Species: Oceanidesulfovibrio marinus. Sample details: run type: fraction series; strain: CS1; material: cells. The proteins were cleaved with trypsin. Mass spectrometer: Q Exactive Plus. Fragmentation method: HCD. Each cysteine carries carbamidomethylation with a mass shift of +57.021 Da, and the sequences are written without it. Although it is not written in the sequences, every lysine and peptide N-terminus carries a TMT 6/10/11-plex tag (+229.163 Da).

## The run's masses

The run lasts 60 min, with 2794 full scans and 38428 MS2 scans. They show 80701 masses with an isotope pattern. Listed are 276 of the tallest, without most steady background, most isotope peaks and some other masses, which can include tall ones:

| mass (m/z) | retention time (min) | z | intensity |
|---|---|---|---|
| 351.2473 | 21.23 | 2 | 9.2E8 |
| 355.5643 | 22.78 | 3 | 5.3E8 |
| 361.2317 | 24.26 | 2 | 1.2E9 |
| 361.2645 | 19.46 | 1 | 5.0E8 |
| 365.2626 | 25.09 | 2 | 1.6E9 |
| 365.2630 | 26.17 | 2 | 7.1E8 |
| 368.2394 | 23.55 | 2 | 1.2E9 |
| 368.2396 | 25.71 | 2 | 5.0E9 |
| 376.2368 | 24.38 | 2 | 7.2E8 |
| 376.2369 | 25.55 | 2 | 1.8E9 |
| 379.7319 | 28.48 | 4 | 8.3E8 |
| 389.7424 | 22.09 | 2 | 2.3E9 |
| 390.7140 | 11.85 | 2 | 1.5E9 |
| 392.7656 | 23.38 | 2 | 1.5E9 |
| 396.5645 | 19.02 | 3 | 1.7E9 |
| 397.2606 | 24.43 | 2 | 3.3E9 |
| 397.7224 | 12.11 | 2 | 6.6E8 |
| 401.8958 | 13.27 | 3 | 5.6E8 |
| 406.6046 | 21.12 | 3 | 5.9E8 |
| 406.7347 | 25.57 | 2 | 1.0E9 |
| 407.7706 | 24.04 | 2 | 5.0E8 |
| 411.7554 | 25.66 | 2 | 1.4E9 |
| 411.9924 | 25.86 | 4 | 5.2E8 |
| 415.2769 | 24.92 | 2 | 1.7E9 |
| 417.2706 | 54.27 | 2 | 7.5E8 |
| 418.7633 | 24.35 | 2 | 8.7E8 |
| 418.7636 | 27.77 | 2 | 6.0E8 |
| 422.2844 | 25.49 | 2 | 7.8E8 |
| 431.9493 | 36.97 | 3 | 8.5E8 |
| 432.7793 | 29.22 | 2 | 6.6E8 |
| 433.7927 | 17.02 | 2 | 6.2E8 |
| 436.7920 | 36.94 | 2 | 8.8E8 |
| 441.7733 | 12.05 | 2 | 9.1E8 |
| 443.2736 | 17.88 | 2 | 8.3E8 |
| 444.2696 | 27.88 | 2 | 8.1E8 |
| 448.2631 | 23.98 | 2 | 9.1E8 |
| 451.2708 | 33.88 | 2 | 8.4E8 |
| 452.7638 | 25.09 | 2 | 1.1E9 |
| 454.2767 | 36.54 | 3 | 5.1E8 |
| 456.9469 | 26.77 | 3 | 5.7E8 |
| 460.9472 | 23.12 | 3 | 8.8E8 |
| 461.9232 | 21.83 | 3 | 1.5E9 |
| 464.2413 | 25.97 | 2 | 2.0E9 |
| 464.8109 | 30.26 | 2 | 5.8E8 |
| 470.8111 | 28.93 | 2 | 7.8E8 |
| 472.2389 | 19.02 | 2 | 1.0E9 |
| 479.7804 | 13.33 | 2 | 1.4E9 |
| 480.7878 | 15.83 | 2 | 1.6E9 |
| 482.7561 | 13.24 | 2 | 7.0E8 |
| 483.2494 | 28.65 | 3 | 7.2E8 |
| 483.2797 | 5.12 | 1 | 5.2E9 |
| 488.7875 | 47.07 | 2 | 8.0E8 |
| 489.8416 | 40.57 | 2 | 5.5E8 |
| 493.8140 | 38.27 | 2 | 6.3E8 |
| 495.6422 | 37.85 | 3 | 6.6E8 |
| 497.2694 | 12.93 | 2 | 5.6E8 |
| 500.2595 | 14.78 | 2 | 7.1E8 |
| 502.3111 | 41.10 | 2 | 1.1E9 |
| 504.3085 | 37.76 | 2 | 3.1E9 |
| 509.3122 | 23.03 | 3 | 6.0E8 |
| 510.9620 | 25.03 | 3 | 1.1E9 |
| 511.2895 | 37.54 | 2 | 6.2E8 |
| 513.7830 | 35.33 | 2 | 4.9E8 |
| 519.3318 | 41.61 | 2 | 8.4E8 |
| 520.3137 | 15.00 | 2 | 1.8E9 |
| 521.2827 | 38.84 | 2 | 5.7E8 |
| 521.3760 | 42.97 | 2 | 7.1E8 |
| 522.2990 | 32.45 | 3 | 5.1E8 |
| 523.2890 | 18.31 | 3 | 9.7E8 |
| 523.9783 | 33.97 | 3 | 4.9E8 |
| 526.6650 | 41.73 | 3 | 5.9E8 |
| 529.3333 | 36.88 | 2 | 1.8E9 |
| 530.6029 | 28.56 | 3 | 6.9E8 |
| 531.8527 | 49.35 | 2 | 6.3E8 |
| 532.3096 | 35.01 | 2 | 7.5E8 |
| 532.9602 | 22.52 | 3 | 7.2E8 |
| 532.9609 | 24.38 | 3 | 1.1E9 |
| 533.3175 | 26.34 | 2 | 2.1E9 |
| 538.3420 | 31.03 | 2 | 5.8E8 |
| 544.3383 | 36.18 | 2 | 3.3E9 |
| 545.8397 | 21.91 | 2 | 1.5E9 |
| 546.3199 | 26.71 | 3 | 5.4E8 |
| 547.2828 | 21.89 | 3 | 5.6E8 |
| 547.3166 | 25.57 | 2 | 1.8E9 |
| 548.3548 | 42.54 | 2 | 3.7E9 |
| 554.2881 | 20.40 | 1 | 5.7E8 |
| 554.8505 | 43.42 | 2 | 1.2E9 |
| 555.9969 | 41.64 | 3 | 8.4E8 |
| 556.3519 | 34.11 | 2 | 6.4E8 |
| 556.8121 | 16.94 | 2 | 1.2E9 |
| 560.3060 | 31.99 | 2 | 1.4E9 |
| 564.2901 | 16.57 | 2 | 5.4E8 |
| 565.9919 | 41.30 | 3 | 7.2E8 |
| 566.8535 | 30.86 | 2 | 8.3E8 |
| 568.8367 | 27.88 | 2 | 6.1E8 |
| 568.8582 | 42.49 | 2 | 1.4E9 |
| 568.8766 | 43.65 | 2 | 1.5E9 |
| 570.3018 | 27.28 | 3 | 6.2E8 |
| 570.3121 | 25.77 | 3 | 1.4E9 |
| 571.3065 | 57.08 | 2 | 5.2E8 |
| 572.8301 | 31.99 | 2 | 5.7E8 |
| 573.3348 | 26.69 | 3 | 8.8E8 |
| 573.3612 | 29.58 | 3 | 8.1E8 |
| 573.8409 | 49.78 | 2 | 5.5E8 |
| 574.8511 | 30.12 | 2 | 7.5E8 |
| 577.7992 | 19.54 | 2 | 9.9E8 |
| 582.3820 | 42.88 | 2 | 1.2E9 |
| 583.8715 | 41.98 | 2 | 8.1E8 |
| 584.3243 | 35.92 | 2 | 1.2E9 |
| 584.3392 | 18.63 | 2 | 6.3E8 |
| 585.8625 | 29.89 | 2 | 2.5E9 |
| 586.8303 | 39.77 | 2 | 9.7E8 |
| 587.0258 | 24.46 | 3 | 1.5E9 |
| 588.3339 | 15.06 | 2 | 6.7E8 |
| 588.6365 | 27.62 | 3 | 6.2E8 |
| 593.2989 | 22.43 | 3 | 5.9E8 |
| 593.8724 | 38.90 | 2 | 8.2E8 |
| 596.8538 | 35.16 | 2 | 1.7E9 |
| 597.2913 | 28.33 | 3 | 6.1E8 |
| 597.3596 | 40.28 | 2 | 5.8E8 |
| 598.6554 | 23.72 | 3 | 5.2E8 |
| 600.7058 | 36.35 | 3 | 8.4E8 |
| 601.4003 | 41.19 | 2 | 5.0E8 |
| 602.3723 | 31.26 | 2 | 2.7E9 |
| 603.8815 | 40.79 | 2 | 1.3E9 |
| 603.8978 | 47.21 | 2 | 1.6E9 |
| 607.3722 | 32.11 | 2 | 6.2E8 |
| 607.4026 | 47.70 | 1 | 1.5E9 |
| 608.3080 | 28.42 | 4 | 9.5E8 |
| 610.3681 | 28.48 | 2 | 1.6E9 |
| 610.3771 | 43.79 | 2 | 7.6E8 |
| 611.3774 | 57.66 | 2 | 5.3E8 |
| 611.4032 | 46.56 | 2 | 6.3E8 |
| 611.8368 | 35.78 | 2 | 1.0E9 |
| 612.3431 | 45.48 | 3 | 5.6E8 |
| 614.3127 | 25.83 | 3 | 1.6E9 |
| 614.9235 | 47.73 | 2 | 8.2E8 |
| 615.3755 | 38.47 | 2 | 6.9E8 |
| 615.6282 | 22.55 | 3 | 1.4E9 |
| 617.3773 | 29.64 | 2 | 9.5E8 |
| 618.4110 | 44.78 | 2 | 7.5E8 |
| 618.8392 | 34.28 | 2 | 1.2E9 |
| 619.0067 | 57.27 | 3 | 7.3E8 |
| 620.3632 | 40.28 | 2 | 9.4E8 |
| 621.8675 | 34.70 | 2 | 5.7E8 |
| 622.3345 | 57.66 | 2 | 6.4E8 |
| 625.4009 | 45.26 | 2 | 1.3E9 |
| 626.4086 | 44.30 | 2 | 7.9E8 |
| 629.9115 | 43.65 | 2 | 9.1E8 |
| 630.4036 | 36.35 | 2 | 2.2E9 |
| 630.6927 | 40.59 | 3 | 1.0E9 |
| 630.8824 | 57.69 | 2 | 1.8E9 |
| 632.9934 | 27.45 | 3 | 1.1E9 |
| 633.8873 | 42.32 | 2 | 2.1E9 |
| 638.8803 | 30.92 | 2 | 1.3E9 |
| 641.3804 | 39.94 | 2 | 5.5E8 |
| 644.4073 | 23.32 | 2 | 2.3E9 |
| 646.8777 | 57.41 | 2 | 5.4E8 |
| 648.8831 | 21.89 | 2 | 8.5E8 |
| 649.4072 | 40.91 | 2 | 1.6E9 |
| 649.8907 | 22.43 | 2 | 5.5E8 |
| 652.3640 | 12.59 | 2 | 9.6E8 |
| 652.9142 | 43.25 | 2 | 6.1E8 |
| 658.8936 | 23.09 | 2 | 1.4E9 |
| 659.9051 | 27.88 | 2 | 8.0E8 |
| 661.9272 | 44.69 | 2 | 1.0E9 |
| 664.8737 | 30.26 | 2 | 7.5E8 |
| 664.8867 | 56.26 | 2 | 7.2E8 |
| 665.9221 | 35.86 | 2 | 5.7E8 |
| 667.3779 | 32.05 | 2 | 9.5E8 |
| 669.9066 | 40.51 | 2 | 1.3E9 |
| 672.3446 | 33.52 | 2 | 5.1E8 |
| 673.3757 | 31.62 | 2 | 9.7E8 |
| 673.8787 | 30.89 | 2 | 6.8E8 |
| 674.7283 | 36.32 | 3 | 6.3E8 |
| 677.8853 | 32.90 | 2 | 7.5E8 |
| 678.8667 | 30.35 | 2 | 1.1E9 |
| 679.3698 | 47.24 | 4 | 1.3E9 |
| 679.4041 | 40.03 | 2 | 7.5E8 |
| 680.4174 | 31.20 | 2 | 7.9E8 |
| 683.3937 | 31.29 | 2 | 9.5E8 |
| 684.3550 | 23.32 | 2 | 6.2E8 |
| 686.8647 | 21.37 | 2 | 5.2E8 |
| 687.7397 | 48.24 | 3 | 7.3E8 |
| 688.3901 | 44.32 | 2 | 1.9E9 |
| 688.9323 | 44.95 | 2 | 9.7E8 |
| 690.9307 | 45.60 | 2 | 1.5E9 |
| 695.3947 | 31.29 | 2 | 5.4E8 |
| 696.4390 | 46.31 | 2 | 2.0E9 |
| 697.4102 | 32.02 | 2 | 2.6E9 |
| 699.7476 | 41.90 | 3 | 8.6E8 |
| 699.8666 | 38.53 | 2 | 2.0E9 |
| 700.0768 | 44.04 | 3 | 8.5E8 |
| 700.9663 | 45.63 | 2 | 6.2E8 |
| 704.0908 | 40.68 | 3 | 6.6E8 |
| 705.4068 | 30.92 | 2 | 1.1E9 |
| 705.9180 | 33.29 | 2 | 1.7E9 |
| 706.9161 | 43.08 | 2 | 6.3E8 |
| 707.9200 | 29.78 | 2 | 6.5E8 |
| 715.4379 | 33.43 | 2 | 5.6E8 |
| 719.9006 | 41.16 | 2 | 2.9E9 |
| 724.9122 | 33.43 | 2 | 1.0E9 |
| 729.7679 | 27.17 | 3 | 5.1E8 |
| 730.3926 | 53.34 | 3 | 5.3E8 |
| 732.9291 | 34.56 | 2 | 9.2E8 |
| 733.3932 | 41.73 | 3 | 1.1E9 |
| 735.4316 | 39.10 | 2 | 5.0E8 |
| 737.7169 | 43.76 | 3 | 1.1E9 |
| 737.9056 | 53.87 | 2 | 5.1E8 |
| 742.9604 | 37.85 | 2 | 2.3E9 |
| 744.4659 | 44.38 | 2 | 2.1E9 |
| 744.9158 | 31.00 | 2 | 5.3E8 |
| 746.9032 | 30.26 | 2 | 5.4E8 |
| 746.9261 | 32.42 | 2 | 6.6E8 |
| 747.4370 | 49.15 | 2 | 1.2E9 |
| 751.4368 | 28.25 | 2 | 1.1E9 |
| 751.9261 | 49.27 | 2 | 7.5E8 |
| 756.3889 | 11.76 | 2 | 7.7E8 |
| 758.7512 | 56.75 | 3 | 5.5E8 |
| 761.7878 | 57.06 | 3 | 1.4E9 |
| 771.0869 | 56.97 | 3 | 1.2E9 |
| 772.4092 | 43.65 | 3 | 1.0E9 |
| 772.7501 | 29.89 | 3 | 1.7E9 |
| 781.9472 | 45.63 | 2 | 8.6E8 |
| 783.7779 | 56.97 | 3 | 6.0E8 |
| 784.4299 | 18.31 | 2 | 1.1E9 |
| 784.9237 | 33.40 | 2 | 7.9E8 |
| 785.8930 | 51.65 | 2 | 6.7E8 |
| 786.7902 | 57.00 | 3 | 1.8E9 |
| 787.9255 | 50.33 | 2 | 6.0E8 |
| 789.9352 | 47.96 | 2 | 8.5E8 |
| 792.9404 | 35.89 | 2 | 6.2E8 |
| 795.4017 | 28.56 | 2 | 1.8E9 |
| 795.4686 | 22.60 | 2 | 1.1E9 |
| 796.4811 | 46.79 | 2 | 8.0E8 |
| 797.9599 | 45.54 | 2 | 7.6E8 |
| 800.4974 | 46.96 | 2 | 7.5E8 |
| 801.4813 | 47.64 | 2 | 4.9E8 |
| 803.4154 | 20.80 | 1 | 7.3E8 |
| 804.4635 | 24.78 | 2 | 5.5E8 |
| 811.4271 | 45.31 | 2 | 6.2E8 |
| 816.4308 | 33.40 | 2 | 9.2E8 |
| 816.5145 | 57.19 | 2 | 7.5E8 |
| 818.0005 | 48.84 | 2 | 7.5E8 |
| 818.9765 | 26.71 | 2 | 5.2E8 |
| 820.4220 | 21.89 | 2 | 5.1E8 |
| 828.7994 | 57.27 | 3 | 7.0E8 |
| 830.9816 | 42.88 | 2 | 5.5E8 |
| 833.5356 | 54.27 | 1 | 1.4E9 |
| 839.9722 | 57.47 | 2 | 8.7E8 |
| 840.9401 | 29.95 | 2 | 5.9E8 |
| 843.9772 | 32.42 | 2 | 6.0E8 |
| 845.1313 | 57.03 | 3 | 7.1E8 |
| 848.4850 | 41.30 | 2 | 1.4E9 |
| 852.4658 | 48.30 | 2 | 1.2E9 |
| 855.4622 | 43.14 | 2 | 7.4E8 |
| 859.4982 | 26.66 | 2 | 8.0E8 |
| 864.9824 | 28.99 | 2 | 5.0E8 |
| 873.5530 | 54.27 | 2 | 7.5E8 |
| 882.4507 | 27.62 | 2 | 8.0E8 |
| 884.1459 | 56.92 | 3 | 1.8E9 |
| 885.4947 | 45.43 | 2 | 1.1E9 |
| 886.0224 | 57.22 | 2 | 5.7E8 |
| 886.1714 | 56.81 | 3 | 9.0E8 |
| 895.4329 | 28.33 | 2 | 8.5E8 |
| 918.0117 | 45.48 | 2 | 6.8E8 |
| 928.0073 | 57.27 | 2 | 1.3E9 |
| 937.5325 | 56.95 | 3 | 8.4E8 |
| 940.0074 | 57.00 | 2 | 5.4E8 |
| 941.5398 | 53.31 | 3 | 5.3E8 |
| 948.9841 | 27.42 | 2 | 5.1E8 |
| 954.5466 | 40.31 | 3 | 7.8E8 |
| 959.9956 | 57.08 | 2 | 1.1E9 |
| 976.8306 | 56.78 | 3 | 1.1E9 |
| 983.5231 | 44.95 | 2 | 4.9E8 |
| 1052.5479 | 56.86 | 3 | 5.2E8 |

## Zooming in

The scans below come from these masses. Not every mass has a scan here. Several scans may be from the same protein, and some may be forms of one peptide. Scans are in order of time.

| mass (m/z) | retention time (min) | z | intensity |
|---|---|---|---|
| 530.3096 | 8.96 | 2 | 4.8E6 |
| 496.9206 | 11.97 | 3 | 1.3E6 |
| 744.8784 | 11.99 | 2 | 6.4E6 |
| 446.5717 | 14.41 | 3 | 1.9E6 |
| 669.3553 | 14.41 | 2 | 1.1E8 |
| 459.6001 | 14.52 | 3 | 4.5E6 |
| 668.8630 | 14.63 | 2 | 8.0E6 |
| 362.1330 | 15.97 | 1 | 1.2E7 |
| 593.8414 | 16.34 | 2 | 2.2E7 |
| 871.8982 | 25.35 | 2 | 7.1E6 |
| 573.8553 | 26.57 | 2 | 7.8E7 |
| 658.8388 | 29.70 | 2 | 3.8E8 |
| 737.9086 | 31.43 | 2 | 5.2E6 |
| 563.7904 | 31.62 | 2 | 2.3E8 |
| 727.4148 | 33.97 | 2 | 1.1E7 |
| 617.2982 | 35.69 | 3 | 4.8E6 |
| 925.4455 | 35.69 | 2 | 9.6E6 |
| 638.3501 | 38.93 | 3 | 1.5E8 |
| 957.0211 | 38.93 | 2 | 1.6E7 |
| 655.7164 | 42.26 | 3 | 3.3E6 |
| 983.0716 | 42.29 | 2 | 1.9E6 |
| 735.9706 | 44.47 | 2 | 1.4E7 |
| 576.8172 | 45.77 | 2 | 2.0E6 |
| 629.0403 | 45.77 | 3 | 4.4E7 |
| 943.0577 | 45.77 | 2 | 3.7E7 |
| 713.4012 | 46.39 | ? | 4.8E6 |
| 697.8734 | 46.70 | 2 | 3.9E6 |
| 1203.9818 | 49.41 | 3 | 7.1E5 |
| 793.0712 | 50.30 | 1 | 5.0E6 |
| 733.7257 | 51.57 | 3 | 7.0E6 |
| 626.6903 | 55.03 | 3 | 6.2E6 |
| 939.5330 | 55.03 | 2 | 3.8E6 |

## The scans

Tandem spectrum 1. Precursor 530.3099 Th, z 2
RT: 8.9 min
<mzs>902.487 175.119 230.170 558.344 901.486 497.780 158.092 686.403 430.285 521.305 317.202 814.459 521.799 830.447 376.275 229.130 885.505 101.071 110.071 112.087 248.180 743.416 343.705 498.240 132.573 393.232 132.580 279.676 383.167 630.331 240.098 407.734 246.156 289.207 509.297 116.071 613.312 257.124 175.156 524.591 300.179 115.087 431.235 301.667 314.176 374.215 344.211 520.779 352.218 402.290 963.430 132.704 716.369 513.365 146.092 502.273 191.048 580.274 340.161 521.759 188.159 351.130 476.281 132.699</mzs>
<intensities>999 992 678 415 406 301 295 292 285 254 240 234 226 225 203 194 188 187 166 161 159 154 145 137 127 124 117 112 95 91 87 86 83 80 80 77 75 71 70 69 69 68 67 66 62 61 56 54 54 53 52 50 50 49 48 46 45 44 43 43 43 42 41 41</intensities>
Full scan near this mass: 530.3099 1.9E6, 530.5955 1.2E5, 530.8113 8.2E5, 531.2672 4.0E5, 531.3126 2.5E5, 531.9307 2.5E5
Sequences that fit:
1) SLQQQAR - 0.99
Identified fragments: imm. Q = 101.071, imm. R-NH3 = 112.087, y1-NH3 = 158.092, y1 = 175.119, y2-NH3 = 229.130, intact tag = 230.170, y2 = 246.156, internal QQ = 257.124, a1 = 289.207, b1 = 317.202, y3 = 374.215, a2 = 402.290, b2 = 430.285, y4 = 502.273, p-H2O 2+ = 521.305, p-NH3 2+ = 521.799, b3 = 558.344, y5 = 630.331, b4 = 686.403, y6 = 743.416, b5 = 814.459, b6 = 885.505

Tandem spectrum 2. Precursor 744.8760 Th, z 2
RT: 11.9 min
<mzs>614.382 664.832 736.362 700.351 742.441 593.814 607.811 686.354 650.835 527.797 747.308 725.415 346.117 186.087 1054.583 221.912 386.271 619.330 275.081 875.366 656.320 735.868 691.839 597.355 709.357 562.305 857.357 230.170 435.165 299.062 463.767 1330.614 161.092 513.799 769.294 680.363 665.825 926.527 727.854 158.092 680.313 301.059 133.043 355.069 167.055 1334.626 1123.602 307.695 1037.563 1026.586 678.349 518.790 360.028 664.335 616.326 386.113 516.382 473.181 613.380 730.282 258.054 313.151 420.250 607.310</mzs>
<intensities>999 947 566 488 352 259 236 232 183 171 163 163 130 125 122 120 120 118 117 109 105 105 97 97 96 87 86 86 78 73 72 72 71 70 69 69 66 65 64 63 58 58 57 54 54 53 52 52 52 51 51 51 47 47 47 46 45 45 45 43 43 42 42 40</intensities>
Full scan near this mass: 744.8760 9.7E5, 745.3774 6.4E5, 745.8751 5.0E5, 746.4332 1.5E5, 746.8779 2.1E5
Sequences that fit:
1) RLDQPSQCNAA - 0.99
Identified fragments: imm. C(cam) = 133.043, internal NA-CO = 158.092, y2 = 161.092, internal NA = 186.087, intact tag = 230.170, internal CN = 275.081, internal QPS = 313.151, internal CNA = 346.117, b1 = 386.271, b5 2+ = 420.250, y4 = 435.165, b6 2+ = 463.767, internal PSQC = 473.181, b7-H2O 2+ = 518.790, b7 2+ = 527.797, b3-NH3 = 597.355, b8 2+ = 607.811, b3 = 614.382, b9-NH3 2+ = 656.320, b9 2+ = 664.832, b10-NH3 2+ = 691.839, b10 2+ = 700.351, b4-NH3 = 725.415, y7-NH3 = 730.282, p-H2O 2+ = 735.868, p-NH3 2+ = 736.362, b4 = 742.441, y7 = 747.308, y8-H2O = 857.357, y8 = 875.366, b6 = 926.527, a7 = 1026.586, b7-NH3 = 1037.563, b7 = 1054.583

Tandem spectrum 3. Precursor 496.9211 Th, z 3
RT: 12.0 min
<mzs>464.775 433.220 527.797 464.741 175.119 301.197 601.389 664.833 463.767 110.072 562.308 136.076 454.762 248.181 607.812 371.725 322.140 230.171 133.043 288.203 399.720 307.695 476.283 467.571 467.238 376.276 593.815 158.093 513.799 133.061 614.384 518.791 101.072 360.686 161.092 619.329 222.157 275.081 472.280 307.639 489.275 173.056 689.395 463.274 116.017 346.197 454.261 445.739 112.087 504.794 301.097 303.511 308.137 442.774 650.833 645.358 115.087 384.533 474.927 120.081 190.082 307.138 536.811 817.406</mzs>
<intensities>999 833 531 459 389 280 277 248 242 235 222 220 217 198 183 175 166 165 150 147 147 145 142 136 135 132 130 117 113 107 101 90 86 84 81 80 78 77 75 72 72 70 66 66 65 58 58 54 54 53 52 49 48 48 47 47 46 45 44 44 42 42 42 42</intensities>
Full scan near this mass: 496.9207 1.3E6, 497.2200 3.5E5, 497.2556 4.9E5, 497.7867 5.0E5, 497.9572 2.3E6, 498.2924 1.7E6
Same neutral mass as scan 2, in a different charge state and at about the same time. The peaks in common include that scan's b3, b6 2+, b7 2+, b8 2+, b9 2+ and y2.
Sequences that fit:
1) RLDQPSQCNAA - 0.95
Identified fragments: imm. Q = 101.072, imm. R-NH3 = 112.087, imm. C(cam) = 133.043, y2 = 161.092, intact tag = 230.171, b3 2+ = 307.695, b4 2+ = 371.725, b6-H2O 2+ = 454.762, b6 2+ = 463.767, b7-H2O 2+ = 518.791, b7 2+ = 527.797, b8 2+ = 607.812, b3 = 614.384, b9 2+ = 664.833

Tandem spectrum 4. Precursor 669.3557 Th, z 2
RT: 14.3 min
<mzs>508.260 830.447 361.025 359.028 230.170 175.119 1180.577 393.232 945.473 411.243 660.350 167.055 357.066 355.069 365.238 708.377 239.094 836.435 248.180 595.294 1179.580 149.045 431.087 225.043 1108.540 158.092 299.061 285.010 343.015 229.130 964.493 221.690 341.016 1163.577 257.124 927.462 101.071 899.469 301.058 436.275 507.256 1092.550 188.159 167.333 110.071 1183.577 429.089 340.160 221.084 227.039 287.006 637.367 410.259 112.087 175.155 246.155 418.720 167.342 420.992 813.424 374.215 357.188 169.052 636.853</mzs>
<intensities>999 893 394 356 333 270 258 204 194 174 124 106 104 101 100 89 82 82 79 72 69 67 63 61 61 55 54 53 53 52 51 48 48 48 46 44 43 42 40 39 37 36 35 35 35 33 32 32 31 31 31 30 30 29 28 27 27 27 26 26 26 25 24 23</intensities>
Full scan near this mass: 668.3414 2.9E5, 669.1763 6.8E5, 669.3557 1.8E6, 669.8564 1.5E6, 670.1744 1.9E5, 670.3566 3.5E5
Against scan 1, this peptide measures about 278.09 Da heavier. The peaks in common include that scan's y1, y2 and y3. Shifted by that mass: that scan's b1 to 595.294 (b3 here), b2 to 708.377 (b4 here), b3 to 836.435 (b5 here), b4 to 964.493 (b6 here), b5 to 1092.550 (b7 here).
Sequences that fit:
1) YN[Deamidated]SLQQQAR - 0.99
Identified fragments: imm. Q = 101.071, imm. R-NH3 = 112.087, y1-NH3 = 158.092, y1 = 175.119, y2-NH3 = 229.130, intact tag = 230.170, y2 = 246.155, internal QQ = 257.124, y3-NH3 = 357.188, a1 = 365.238, y3 = 374.215, b1 = 393.232, b2 = 508.260, b3 = 595.294, p-H2O 2+ = 660.350, b4 = 708.377, y7-NH3 = 813.424, y7 = 830.447, b5 = 836.435, y8-H2O = 927.462, y8 = 945.473, b6 = 964.493, b7 = 1092.550, b8 = 1163.577

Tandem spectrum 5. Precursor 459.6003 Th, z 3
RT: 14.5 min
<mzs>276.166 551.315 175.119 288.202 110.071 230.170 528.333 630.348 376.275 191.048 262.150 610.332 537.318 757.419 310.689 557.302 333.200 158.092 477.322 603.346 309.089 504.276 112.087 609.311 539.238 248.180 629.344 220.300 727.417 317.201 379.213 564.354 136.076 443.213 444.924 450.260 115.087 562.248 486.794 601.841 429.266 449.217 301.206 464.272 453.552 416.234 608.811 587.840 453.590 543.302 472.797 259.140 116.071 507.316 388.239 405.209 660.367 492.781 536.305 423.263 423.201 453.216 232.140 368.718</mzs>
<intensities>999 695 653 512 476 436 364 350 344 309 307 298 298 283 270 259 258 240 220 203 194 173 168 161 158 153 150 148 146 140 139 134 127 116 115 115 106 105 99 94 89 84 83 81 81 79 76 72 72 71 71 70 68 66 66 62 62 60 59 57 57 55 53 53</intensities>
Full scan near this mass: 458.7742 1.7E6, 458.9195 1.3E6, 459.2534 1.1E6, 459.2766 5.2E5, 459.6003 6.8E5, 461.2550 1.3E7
Sequences that fit:
1) AYRPGVVETR - 0.99
Identified fragments: imm. R-NH3 = 112.087, imm. Y = 136.076, y1-NH3 = 158.092, y1 = 175.119, intact tag = 230.170, y2-NH3 = 259.140, y2 = 276.166, b1 = 301.206, b3 2+ = 310.689, y7 2+ = 379.213, y3 = 405.209, b2 = 464.272, b7 2+ = 486.794, y4 = 504.276, b8 2+ = 551.315, b9 2+ = 601.841, y5 = 603.346, y6 = 660.367, y7 = 757.419

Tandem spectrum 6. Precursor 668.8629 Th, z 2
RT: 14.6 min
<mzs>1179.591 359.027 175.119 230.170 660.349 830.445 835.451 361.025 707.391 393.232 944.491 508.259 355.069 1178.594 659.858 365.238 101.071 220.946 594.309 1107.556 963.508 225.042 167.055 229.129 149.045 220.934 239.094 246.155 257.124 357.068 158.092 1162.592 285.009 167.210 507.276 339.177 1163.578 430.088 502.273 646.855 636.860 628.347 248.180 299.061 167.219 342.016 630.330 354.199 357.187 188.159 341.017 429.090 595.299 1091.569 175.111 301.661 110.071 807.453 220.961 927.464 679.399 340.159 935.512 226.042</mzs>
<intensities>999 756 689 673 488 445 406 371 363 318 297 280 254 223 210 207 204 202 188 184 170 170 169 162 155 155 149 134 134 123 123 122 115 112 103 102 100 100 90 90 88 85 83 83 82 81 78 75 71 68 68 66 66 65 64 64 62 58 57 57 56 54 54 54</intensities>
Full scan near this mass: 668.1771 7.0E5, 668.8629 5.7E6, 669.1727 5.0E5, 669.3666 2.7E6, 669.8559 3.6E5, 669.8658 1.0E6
Against scan 4, this peptide measures about 0.99 Da lighter. Recurring here: scan 4's b1, y1, y2 and y7. Shifted by that mass: that scan's b2 to 507.276, b3 to 594.309, b4 to 707.391, b5 to 835.451, b6 to 963.508.
Sequences that fit:
1) YNSLQQQAR - 0.99
Identified fragments: imm. Q = 101.071, y1-NH3 = 158.092, y1 = 175.119, y2-NH3 = 229.129, intact tag = 230.170, y2 = 246.155, y3-NH3 = 357.187, a1 = 365.238, b1 = 393.232, y4 = 502.273, b2 = 507.276, b3 = 594.309, y5 = 630.330, p-H2O 2+ = 659.858, p-NH3 2+ = 660.349, a4 = 679.399, b4 = 707.391, a5 = 807.453, y7 = 830.445, b5 = 835.451, y8-NH3 = 927.464, a6 = 935.512, y8 = 944.491, b6 = 963.508, b7 = 1091.569, b8 = 1162.592

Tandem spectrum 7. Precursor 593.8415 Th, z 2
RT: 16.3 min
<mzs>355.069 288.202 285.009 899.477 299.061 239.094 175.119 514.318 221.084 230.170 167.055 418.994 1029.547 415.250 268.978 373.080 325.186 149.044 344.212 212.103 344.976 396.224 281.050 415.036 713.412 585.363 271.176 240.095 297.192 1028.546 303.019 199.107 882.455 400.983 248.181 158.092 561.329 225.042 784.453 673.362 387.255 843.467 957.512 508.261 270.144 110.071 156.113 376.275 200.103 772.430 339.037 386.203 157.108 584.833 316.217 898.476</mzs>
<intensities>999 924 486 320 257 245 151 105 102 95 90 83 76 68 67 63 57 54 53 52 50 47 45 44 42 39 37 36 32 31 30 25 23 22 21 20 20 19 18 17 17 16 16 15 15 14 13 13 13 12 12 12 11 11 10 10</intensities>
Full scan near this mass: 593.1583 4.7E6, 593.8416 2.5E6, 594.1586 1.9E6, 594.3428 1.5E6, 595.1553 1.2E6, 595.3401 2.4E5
Sequences that fit:
1) NAVAQADIR - 0.99
Identified fragments: y1-H2O = 157.108, y1-NH3 = 158.092, y1 = 175.119, intact tag = 230.170, y2-NH3 = 271.176, y2 = 288.202, a1 = 316.217, b1 = 344.212, y3-NH3 = 386.203, a2 = 387.255, b2 = 415.250, b3 = 514.318, p-H2O 2+ = 584.833, y6 = 673.362, b5 = 713.412, y7 = 772.430, b6 = 784.453, y8 = 843.467, b7-NH3 = 882.455, b7 = 899.477

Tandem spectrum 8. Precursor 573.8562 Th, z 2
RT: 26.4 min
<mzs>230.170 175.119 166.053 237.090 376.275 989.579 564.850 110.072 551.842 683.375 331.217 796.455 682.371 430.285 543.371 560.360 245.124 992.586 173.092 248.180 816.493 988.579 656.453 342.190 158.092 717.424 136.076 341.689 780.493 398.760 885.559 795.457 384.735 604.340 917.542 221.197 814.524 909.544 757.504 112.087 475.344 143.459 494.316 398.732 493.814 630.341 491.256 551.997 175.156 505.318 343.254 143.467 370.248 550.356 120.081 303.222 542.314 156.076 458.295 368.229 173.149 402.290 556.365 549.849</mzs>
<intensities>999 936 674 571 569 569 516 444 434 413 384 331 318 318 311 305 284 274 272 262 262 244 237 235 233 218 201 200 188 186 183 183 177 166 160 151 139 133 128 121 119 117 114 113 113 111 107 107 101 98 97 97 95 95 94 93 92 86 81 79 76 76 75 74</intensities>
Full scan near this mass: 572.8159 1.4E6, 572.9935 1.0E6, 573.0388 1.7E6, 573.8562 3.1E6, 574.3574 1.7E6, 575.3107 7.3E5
Sequences that fit:
1) TVILTGASR - 0.99
Identified fragments: imm. R-NH3 = 112.087, y1-NH3 = 158.092, y1 = 175.119, intact tag = 230.170, y2-NH3 = 245.124, a1 = 303.222, b1 = 331.217, a2 = 402.290, b2 = 430.285, y5 = 491.256, b3 = 543.371, p-H2O 2+ = 564.850, y6 = 604.340, b4 = 656.453, y7 = 717.424, b5 = 757.504, b6 = 814.524, y8 = 816.493, b7 = 885.559

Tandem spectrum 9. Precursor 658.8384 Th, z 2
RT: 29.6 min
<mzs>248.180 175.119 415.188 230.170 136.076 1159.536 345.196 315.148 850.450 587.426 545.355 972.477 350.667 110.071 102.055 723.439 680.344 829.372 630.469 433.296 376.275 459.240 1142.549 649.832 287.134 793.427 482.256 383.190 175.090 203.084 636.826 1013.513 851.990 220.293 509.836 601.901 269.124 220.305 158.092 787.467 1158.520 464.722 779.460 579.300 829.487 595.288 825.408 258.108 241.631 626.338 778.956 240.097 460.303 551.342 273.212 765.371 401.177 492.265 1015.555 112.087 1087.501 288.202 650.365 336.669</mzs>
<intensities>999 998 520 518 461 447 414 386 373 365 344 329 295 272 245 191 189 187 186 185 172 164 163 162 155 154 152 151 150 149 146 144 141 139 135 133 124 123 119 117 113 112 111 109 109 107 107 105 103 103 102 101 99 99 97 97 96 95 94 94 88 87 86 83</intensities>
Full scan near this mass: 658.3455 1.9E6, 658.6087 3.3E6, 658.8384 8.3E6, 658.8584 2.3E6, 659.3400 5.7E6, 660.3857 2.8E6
Sequences that fit:
1) DFSTLGYER - 0.99
Identified fragments: imm. E = 102.055, imm. R-NH3 = 112.087, imm. Y = 136.076, y1-NH3 = 158.092, y1 = 175.119, intact tag = 230.170, y2-NH3 = 287.134, b1 = 345.196, b2 = 492.265, b3 = 579.300, p-H2O 2+ = 649.832, b4 = 680.344, b5 = 793.427, y7 = 825.408, b6 = 850.450, y8 = 972.477, b7 = 1013.513, b8 = 1142.549

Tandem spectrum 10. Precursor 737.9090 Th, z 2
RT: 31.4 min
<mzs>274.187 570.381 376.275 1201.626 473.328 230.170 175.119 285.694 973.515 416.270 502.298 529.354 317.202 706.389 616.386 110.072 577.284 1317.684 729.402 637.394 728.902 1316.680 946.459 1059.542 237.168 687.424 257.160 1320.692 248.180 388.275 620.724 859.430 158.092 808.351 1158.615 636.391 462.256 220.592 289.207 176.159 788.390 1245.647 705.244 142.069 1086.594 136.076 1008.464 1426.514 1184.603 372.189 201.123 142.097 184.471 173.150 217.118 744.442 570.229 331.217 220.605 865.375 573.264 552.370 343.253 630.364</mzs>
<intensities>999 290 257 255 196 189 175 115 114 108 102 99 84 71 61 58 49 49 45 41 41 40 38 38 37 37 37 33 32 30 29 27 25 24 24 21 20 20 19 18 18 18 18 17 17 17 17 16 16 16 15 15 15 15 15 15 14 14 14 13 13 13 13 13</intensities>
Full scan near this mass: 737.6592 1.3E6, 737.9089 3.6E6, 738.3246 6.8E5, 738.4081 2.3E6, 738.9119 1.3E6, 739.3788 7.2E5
Sequences that fit:
1) SVLSAGNDLDVR - 0.99
Identified fragments: y1-NH3 = 158.092, y1 = 175.119, internal LS = 201.123, intact tag = 230.170, y2-NH3 = 257.160, y2 = 274.187, a1 = 289.207, b1 = 317.202, y3-NH3 = 372.189, a2 = 388.275, b2 = 416.270, y4 = 502.298, b3 = 529.354, b4 = 616.386, b5 = 687.424, p-H2O 2+ = 728.902, p-H2O 2+ 13C = 729.402, b6 = 744.442, y7 = 788.390, y8 = 859.430, y9 = 946.459, b8 = 973.515, y10 = 1059.542, b9 = 1086.594, y11 = 1158.615, b10-NH3 = 1184.603, b10 = 1201.626

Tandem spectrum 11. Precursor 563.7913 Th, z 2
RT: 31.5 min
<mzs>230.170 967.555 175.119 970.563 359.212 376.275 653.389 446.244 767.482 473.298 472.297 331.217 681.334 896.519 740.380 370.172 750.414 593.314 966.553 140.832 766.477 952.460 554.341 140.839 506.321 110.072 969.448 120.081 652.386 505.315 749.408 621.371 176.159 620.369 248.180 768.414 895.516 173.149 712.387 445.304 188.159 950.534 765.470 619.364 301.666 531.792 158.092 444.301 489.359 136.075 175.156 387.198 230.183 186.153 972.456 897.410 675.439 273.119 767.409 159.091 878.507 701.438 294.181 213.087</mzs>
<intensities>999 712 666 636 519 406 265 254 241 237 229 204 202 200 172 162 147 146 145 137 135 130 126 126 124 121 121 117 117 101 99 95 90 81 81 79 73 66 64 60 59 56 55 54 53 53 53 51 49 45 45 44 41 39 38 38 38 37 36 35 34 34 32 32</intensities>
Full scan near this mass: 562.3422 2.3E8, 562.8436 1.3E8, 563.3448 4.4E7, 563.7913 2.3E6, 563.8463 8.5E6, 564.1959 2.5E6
Sequences that fit:
1) TDFFPDR - 0.95
Identified fragments: imm. F = 120.081, y1-NH3 = 158.092, y1 = 175.119, intact tag = 230.170, y2-NH3 = 273.119, b1 = 331.217, y3-NH3 = 370.172, y3 = 387.198, b2 = 446.244, b3 = 593.314, y5 = 681.334, a4 = 712.387, b4 = 740.380, b6 = 952.460

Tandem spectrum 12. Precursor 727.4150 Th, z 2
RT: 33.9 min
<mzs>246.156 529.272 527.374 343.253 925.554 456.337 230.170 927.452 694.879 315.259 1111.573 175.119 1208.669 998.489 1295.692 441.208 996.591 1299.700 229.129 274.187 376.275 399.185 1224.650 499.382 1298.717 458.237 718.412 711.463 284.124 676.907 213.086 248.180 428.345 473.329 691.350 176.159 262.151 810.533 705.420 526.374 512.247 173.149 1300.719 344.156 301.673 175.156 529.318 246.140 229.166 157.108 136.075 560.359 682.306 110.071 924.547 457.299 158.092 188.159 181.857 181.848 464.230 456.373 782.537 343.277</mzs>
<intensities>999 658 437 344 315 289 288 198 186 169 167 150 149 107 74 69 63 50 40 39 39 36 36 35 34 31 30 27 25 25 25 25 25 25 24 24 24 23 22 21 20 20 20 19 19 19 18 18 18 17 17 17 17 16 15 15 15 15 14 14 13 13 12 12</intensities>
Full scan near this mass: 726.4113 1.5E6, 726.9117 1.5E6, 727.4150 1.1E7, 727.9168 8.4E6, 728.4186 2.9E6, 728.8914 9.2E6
Sequences that fit:
1) ILAPSVDAPDAR - 0.99
Identified fragments: y1-H2O = 157.108, y1-NH3 = 158.092, y1 = 175.119, internal PD = 213.086, y2-NH3 = 229.129, intact tag = 230.170, y2 = 246.156, internal DAP = 284.124, a1 = 315.259, b1 = 343.253, y3-NH3 = 344.156, internal PSVD = 399.185, a2 = 428.345, y4-NH3 = 441.208, b2 = 456.337, y4 = 458.237, y9 2+ = 464.230, a3 = 499.382, y5-NH3 = 512.247, b3 = 527.374, y5 = 529.272, b5 = 711.463, p-H2O 2+ = 718.412, a6 = 782.537, b6 = 810.533, b7 = 925.554, y9 = 927.452, b8 = 996.591, y10 = 998.489, y11 = 1111.573, b10 = 1208.669

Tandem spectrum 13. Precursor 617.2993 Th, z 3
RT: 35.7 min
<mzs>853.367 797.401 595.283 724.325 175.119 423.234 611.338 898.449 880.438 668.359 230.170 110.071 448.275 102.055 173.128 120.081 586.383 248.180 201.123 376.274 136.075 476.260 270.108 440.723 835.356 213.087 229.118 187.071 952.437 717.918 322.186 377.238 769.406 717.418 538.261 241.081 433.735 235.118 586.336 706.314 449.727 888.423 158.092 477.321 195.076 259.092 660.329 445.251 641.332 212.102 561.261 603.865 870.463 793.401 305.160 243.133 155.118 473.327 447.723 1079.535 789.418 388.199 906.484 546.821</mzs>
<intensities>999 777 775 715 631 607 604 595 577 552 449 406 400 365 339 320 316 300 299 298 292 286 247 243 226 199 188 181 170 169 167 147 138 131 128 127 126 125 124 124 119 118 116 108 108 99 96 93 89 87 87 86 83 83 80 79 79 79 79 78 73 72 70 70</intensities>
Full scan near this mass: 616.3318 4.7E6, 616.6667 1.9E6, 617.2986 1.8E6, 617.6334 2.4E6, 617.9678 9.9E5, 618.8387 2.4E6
Sequences that fit:
1) FAYGETVEEGDTFR - 0.99
Identified fragments: imm. E = 102.055, imm. F = 120.081, imm. Y = 136.075, y1-NH3 = 158.092, internal TV-CO = 173.128, y1 = 175.119, internal GE = 187.071, internal TV = 201.123, internal VE = 229.118, intact tag = 230.170, internal EE-H2O = 241.081, internal EE = 259.092, y2-NH3 = 305.160, y2 = 322.186, b1 = 377.238, y3 = 423.234, b2 = 448.275, y4 = 538.261, y5 = 595.283, b3 = 611.338, b4 = 668.359, y6-H2O = 706.314, y6 = 724.325, a5 = 769.406, b5 = 797.401, y7-H2O = 835.356, y7 = 853.367, b6-H2O = 880.438, b6 = 898.449, y8 = 952.437

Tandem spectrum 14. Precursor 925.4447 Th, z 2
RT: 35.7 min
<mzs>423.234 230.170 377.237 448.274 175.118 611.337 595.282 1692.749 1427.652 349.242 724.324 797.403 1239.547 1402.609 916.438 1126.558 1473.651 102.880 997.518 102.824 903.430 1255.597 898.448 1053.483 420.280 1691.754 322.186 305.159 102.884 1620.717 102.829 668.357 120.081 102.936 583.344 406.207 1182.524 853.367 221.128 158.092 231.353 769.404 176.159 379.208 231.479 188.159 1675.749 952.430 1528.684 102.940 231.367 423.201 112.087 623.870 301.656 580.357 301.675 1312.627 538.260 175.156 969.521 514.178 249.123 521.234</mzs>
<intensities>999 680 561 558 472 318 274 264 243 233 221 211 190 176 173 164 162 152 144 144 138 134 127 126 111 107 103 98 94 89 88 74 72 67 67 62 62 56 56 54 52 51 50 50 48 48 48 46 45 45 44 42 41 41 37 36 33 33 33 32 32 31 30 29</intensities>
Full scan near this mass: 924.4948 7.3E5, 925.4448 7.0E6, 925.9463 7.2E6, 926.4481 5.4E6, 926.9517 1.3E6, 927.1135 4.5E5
Same neutral mass as scan 13, at another charge and at about the same time. Recurring here: that scan's y1, y2, y3, y4, y5, y6, y7 and y8.
Sequences that fit:
1) FAYGETVEEGDTFR - 0.99
Identified fragments: imm. R-NH3 = 112.087, imm. F = 120.081, y1-NH3 = 158.092, y1 = 175.118, internal TF-CO = 221.128, intact tag = 230.170, internal TF = 249.123, y2-NH3 = 305.159, y2 = 322.186, a1 = 349.242, b1 = 377.237, y3-NH3 = 406.207, a2 = 420.280, y3 = 423.234, b2 = 448.274, y4-NH3 = 521.234, y4 = 538.260, a3 = 583.344, y5 = 595.282, b3 = 611.337, b4 = 668.357, y6 = 724.324, a5 = 769.404, b5 = 797.403, y7 = 853.367, b6 = 898.448, p-H2O 2+ = 916.438, y8 = 952.430, a7 = 969.521, b7 = 997.518, y9 = 1053.483, b8 = 1126.558, y10 = 1182.524, y11 = 1239.547, b9 = 1255.597, b10 = 1312.627, y12 = 1402.609, b11 = 1427.652, y13 = 1473.651, b12 = 1528.684

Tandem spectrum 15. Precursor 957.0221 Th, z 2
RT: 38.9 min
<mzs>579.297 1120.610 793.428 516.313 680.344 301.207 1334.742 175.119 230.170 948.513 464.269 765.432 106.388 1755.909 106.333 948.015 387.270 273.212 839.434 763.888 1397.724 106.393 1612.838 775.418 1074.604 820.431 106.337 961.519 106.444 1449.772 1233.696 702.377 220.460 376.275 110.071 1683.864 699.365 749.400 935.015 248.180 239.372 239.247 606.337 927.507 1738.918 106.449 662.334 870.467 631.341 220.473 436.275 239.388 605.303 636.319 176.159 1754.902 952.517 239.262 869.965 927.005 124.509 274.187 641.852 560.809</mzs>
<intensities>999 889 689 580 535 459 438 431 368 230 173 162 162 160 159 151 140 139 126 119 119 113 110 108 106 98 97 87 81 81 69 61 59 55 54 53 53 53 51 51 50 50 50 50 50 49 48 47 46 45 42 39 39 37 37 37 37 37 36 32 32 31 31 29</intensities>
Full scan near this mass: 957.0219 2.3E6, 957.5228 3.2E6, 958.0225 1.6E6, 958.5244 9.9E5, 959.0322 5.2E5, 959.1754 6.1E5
Sequences that fit:
1) AYDTIPAIHADELVR - 0.99
Identified fragments: imm. H = 110.071, y1 = 175.119, intact tag = 230.170, a1 = 273.212, y2 = 274.187, b1 = 301.207, y3 = 387.270, a2 = 436.275, b2 = 464.269, y4 = 516.313, y10 2+ = 560.809, b3 = 579.297, internal PAIHAD = 605.303, b9 2+ = 606.337, y5 = 631.341, b10 2+ = 641.852, b4-H2O = 662.334, b4 = 680.344, b11 2+ = 699.365, y6 = 702.377, b12 2+ = 763.888, a5 = 765.432, b5-H2O = 775.418, b5 = 793.428, b13 2+ = 820.431, y7 = 839.434, b14 2+ = 869.965, b14 2+ 13C = 870.467, p-H2O 2+ = 948.015, p-NH3 2+ = 948.513, y8 = 952.517, b7 = 961.519, b8 = 1074.604, y10 = 1120.610, y11 = 1233.696, y12 = 1334.742, b11 = 1397.724, y13 = 1449.772, y14 = 1612.838, b14 = 1738.918

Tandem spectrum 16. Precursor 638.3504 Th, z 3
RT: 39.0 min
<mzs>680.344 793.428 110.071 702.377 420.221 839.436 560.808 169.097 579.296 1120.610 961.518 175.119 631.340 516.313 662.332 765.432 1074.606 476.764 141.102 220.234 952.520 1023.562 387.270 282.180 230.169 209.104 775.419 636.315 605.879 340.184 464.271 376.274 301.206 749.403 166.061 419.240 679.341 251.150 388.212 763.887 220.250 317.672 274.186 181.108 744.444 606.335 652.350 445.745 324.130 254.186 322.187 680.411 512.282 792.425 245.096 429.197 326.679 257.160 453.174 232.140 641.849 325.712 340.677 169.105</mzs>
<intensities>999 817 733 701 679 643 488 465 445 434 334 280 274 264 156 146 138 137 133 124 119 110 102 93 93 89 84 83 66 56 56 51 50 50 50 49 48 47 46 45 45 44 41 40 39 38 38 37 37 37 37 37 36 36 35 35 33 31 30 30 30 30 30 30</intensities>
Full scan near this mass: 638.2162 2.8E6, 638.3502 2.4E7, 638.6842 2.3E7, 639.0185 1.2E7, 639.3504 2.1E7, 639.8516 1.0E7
The same neutral mass as scan 15, in a different charge state and at about the same time. The peaks in common include scan 15's y3, y4, y5, y6, y7, y8, y10 and y10 2+.
Sequences that fit:
1) AYDTIPAIHADELVR - 0.99
Identified fragments: imm. H = 110.071, internal PA-CO = 141.102, internal PA = 169.097, y1 = 175.119, internal HA-CO = 181.108, internal HA = 209.104, intact tag = 230.169, internal IH = 251.150, y2-NH3 = 257.160, y2 = 274.186, internal IPA = 282.180, b1 = 301.206, internal AIH = 322.187, internal HAD = 324.130, y3 = 387.270, internal PAIH = 419.240, y7 2+ = 420.221, internal ADEL = 429.197, internal HADE = 453.174, b2 = 464.271, y8 2+ = 476.764, y9 2+ = 512.282, y4 = 516.313, y10 2+ = 560.808, b3 = 579.296, b9 2+ = 606.335, y5 = 631.340, b10 2+ = 641.849, a4 = 652.350, b4-H2O = 662.332, b4 = 680.344, y6 = 702.377, b12 2+ = 763.887, a5 = 765.432, b5-H2O = 775.419, b5 = 793.428, y7 = 839.436, y8 = 952.520, b7 = 961.518, y9 = 1023.562, b8 = 1074.606, y10 = 1120.610

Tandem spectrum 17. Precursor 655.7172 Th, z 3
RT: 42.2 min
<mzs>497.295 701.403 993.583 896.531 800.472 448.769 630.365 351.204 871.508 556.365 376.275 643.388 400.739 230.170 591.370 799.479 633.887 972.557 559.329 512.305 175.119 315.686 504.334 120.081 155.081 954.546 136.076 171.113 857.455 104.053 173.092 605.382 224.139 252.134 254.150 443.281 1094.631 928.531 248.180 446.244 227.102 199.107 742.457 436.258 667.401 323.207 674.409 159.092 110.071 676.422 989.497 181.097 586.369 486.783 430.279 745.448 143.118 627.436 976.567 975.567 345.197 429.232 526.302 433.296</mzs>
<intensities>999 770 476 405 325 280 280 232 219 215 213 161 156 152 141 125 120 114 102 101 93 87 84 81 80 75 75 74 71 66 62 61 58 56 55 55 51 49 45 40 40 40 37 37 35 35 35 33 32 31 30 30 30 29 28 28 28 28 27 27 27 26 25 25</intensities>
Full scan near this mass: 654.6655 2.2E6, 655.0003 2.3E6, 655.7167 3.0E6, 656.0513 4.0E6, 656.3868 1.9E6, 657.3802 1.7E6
Sequences that fit:
1) DTIAAVATPPGVGGVGVVR - 0.99
Identified fragments: internal AV-CO = 143.118, internal PG = 155.081, internal AV = 171.113, internal AT = 173.092, y1 = 175.119, internal TP-H2O = 181.097, internal TP = 199.107, intact tag = 230.170, internal PPG = 252.134, internal PGV = 254.150, b1 = 345.197, internal PPGV = 351.204, y4 = 430.279, b2 = 446.244, y10 2+ = 448.769, y11 2+ = 497.295, b3 = 559.329, y6 = 586.369, b4 = 630.365, y7 = 643.388, b5 = 701.403, y8 = 742.457, y9 = 799.479, b6 = 800.472, b7 = 871.508, y10 = 896.531, b8-H2O = 954.546, b8 = 972.557, y11 = 993.583, y12 = 1094.631

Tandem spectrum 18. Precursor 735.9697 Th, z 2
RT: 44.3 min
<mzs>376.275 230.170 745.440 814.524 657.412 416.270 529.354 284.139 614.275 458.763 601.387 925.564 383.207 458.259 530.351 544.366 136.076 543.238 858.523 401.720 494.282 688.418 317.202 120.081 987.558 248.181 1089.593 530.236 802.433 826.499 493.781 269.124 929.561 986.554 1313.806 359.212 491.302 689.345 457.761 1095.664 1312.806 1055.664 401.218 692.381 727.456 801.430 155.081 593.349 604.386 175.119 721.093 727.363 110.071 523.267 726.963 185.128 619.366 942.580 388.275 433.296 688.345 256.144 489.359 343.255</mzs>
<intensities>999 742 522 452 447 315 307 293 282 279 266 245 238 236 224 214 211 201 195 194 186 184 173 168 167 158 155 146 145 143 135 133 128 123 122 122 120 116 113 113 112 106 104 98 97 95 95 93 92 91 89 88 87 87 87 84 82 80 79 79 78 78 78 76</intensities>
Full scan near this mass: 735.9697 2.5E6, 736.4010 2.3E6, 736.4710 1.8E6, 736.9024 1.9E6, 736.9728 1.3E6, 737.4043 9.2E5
Sequences that fit:
1) SVIQPLLDK - 0.99
Identified fragments: intact tag = 230.170, b1 = 317.202, y1 = 376.275, a2 = 388.275, b2 = 416.270, y2 = 491.302, b3 = 529.354, y3 = 604.386, b4 = 657.412, p-H2O 2+ = 726.963, p-NH3 2+ = 727.456, y5 = 814.524, y6 = 942.580, y7 = 1055.664, b8 = 1095.664

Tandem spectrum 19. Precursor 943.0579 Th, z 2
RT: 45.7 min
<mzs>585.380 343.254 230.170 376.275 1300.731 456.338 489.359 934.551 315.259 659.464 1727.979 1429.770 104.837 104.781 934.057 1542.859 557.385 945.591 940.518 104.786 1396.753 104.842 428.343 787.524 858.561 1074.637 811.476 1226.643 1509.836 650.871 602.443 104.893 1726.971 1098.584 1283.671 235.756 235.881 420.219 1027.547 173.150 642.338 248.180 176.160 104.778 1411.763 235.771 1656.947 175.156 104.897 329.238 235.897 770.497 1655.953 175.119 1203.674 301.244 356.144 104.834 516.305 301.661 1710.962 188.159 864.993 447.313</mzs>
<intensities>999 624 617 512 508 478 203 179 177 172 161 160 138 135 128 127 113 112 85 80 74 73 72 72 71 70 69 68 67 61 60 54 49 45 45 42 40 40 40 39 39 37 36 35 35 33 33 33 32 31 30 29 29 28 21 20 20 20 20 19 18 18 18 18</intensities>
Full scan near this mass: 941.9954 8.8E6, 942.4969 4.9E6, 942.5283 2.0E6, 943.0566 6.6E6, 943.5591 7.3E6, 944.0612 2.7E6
Sequences that fit:
1) LIEPEESAQGLLK - 0.99
Identified fragments: intact tag = 230.170, a1 = 315.259, b1 = 343.254, internal EPE = 356.144, y1 = 376.275, a2 = 428.343, b2 = 456.338, y2 = 489.359, a3 = 557.385, b3 = 585.380, y3 = 602.443, y10 2+ = 650.871, y4 = 659.464, y5-NH3 = 770.497, y5 = 787.524, b5 = 811.476, y6 = 858.561, p-H2O 2+ = 934.057, p-H2O 2+ 13C = 934.551, b6 = 940.518, y7 = 945.591, b7 = 1027.547, y8 = 1074.637, b8 = 1098.584, y9 = 1203.674, b9 = 1226.643, b10 = 1283.671, y10 = 1300.731, b11 = 1396.753, y11-H2O = 1411.763, y11 = 1429.770, b12 = 1509.836, y12 = 1542.859

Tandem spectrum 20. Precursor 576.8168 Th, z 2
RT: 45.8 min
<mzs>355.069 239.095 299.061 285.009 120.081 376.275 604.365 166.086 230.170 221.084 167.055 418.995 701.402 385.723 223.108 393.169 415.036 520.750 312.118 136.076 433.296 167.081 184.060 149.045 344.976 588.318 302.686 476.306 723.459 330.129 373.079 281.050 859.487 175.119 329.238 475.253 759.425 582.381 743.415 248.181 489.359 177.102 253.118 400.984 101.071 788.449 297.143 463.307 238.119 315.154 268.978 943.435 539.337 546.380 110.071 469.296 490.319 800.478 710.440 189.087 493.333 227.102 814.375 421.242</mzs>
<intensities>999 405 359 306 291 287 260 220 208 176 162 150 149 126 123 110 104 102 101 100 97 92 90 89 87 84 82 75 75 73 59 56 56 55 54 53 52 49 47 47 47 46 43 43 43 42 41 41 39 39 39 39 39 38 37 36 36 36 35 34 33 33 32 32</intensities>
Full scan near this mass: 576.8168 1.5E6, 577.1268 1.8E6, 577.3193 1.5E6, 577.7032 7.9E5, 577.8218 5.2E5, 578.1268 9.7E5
Sequences that fit:
1) VFQPSAAGF - 0.85
2) anything else - 0.15
Identified fragments: imm. Q = 101.071, imm. F = 120.081, y1 = 166.086, y2 = 223.108, intact tag = 230.170, b1 = 329.238, b2 = 476.306, b3 = 604.365, b5 = 788.449, b6 = 859.487

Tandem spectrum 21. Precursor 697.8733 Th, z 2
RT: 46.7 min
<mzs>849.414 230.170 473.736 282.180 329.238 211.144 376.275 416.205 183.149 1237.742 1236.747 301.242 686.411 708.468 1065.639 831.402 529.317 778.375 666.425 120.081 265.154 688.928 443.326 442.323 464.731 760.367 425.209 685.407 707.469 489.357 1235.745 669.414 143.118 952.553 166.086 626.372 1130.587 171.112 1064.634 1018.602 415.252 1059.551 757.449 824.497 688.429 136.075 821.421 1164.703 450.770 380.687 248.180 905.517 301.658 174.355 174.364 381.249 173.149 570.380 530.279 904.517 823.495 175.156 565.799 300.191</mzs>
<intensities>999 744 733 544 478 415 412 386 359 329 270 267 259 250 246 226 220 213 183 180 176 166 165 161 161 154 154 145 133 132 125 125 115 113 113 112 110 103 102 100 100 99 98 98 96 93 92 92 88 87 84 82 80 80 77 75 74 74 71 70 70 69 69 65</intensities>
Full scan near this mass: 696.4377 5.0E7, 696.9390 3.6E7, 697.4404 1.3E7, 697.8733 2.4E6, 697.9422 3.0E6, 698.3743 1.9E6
Sequences that fit:
1) DTTSGSAPLAVF - 0.90
Identified fragments: imm. F = 120.081, y1 = 166.086, intact tag = 230.170, y2 = 265.154, b6-H2O = 760.367, b6 = 778.375, a7 = 821.421, b7-H2O = 831.402, b7 = 849.414, b9 = 1059.551, b10 = 1130.587

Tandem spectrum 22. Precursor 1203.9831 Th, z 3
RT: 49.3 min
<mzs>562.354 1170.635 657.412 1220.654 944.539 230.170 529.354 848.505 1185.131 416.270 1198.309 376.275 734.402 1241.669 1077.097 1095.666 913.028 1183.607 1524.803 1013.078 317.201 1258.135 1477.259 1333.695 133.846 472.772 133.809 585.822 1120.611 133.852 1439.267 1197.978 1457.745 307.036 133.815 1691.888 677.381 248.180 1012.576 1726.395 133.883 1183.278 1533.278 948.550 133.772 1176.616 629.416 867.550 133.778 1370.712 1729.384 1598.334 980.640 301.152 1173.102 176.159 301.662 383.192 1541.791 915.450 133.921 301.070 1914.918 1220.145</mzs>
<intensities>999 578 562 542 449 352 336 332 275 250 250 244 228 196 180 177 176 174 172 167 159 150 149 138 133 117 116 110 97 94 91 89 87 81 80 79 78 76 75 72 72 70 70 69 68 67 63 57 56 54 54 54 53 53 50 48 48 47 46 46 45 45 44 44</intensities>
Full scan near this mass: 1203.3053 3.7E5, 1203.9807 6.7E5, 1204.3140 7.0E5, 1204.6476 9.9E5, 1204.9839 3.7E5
Compared with scan 18, this peptide measures about 2139.00 Da heavier. The peaks in common include scan 18's b1, b2, b3, b4, b8 and y1.
Sequences that fit:
1) SVIQPLLDKQDEAQESEAPEPIGDWK - 0.99
Identified fragments: intact tag = 230.170, b1 = 317.201, y1 = 376.275, internal PIGD = 383.192, b2 = 416.270, y6 2+ = 472.772, b3 = 529.354, y2 = 562.354, y8 2+ = 585.822, a4 = 629.416, b4 = 657.412, y3 = 677.381, y4 = 734.402, b11 2+ = 848.505, b6 = 867.550, b12 2+ = 913.028, y6 = 944.539, b13 2+ = 948.550, b7 = 980.640, b14 2+ = 1012.576, b14 2+ 13C = 1013.078, b15 2+ = 1077.097, b8 = 1095.666, b16 2+ = 1120.611, y8 = 1170.635, b17-NH3 2+ = 1176.616, b17 2+ = 1185.131, p-H2O 3+ = 1197.978, p-NH3 3+ = 1198.309, b18 2+ = 1220.654, y9 = 1241.669, y18 2+ = 1258.135, b20 2+ = 1333.695, y10 = 1370.712, y11 = 1457.745, y22 2+ = 1477.259, b24 2+ = 1524.803, y15 = 1914.918

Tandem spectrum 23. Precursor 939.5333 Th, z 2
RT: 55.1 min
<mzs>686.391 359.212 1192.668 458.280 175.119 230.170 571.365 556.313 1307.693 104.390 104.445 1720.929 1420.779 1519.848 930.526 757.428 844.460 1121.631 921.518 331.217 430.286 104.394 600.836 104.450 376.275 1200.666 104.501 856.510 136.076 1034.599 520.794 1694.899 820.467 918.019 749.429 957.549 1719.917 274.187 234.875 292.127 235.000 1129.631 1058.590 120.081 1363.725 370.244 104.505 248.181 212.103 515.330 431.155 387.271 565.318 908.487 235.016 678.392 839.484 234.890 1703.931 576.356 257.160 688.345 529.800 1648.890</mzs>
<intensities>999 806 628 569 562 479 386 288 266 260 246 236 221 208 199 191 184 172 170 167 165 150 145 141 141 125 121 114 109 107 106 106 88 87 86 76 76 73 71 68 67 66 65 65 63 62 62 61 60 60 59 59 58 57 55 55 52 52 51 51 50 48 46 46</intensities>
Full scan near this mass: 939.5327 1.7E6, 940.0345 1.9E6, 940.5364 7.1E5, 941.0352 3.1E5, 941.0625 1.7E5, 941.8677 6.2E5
Sequences that fit:
1) EVLDASLTAAYQLVR - 0.99
Identified fragments: imm. Y = 136.076, y1 = 175.119, intact tag = 230.170, y2-NH3 = 257.160, y2 = 274.187, internal YQ = 292.127, a1 = 331.217, b1 = 359.212, y3-NH3 = 370.244, y3 = 387.271, a2 = 430.286, b2 = 458.280, y4 = 515.330, b3 = 571.365, y5 = 678.392, b4 = 686.391, y6 = 749.429, b5 = 757.428, y7 = 820.467, b6 = 844.460, y8 = 921.518, p-H2O 2+ = 930.526, b7 = 957.549, y9 = 1034.599, b8 = 1058.590, y10 = 1121.631, b9 = 1129.631, y11 = 1192.668, b10 = 1200.666, y12 = 1307.693, b11 = 1363.725, y13 = 1420.779, y14 = 1519.848, b14 = 1703.931

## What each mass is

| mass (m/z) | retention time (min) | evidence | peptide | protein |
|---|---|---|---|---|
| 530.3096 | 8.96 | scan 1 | SLQQQAR | Prepilin-type N-terminal cleavage/methylation domain-containing protein (A0A6P1ZF55) |
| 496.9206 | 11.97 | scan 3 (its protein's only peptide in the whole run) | RLDQPSQCNAA | LysR family transcriptional regulator (A0A6P1ZCC3) (rests on one peptide) |
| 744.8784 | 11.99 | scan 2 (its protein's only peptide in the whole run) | RLDQPSQCNAA | LysR family transcriptional regulator (A0A6P1ZCC3) (rests on one peptide) |
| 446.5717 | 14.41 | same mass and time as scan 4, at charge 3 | YN[Deamidated]SLQQQAR | Prepilin-type N-terminal cleavage/methylation domain-containing protein (A0A6P1ZF55) |
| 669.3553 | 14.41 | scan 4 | YN[Deamidated]SLQQQAR | Prepilin-type N-terminal cleavage/methylation domain-containing protein (A0A6P1ZF55) |
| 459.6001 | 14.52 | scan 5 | AYRPGVVETR | SDR family NAD(P)-dependent oxidoreductase (A0ABX6NEX9) |
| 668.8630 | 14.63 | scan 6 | YNSLQQQAR | Prepilin-type N-terminal cleavage/methylation domain-containing protein (A0A6P1ZF55) |
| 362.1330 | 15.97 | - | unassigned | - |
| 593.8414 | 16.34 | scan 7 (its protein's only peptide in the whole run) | NAVAQADIR | Uncharacterized protein (A0ABX6NEK5) (rests on one peptide) |
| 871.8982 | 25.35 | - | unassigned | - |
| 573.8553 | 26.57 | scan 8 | TVILTGASR | SDR family NAD(P)-dependent oxidoreductase (A0ABX6NEX9) |
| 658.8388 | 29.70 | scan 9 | DFSTLGYER | MBL fold metallo-hydrolase (A0ABX6NMV6) |
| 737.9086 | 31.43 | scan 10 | SVLSAGNDLDVR | trmE |
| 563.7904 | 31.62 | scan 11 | TDFFPDR | MBL fold metallo-hydrolase (A0ABX6NMV6) |
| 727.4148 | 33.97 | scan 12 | ILAPSVDAPDAR | trmE |
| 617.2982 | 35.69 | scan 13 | FAYGETVEEGDTFR | MBL fold metallo-hydrolase (A0ABX6NMV6) |
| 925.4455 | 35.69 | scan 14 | FAYGETVEEGDTFR | MBL fold metallo-hydrolase (A0ABX6NMV6) |
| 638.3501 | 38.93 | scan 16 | AYDTIPAIHADELVR | MBL fold metallo-hydrolase (A0ABX6NMV6) |
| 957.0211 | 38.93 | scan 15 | AYDTIPAIHADELVR | MBL fold metallo-hydrolase (A0ABX6NMV6) |
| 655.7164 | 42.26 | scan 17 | DTIAAVATPPGVGGVGVVR | trmE |
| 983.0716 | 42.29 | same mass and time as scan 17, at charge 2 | DTIAAVATPPGVGGVGVVR | trmE |
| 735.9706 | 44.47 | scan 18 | SVIQPLLDK | Uncharacterized protein (A0A6P1ZL79) |
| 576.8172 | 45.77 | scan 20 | VFQPSAAGF | trmE |
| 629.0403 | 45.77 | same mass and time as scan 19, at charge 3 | LIEPEESAQGLLK | SDR family NAD(P)-dependent oxidoreductase (A0ABX6NEX9) |
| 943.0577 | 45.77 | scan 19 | LIEPEESAQGLLK | SDR family NAD(P)-dependent oxidoreductase (A0ABX6NEX9) |
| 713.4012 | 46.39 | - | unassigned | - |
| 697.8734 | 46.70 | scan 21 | DTTSGSAPLAVF | MBL fold metallo-hydrolase (A0ABX6NMV6) |
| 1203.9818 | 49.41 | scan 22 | SVIQPLLDKQDEAQESEAPEPIGDWK | Uncharacterized protein (A0A6P1ZL79) |
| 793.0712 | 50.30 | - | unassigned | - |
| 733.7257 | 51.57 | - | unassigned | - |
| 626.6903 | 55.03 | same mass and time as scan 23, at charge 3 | EVLDASLTAAYQLVR | SDR family NAD(P)-dependent oxidoreductase (A0ABX6NEX9) |
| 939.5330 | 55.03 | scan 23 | EVLDASLTAAYQLVR | SDR family NAD(P)-dependent oxidoreductase (A0ABX6NEX9) |

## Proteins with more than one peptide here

- Scans 1, 4 and 6: 2 peptides of Prepilin-type N-terminal cleavage/methylation domain-containing protein (DQK91_13435, A0A6P1ZF55). These scans cover residues 30-38 of its 121 residues.
- Scans 5, 8, 19 and 23: 4 peptides of SDR family NAD(P)-dependent oxidoreductase (E8L03_09485, A0ABX6NEX9). These scans cover residues 8-16, 107-121, 183-192 and 221-233 of its 252 residues.
- Scans 9, 11, 13, 14, 15, 16 and 21: 5 peptides of MBL fold metallo-hydrolase (E8L03_16055, A0ABX6NMV6). These scans cover residues 82-95, 120-131, 144-150, 193-201 and 350-364 of its 456 residues.
- Scans 10, 12, 17 and 20: 4 peptides of tRNA modification GTPase MnmE (trmE, A0A6P1ZQJ9). These scans cover residues 12-30, 43-51, 64-75 and 114-125 of its 496 residues.
- Scans 18 and 22: 2 peptides of Uncharacterized protein (DQK91_04130, A0A6P1ZL79). These scans cover residues 33-58 of its 139 residues.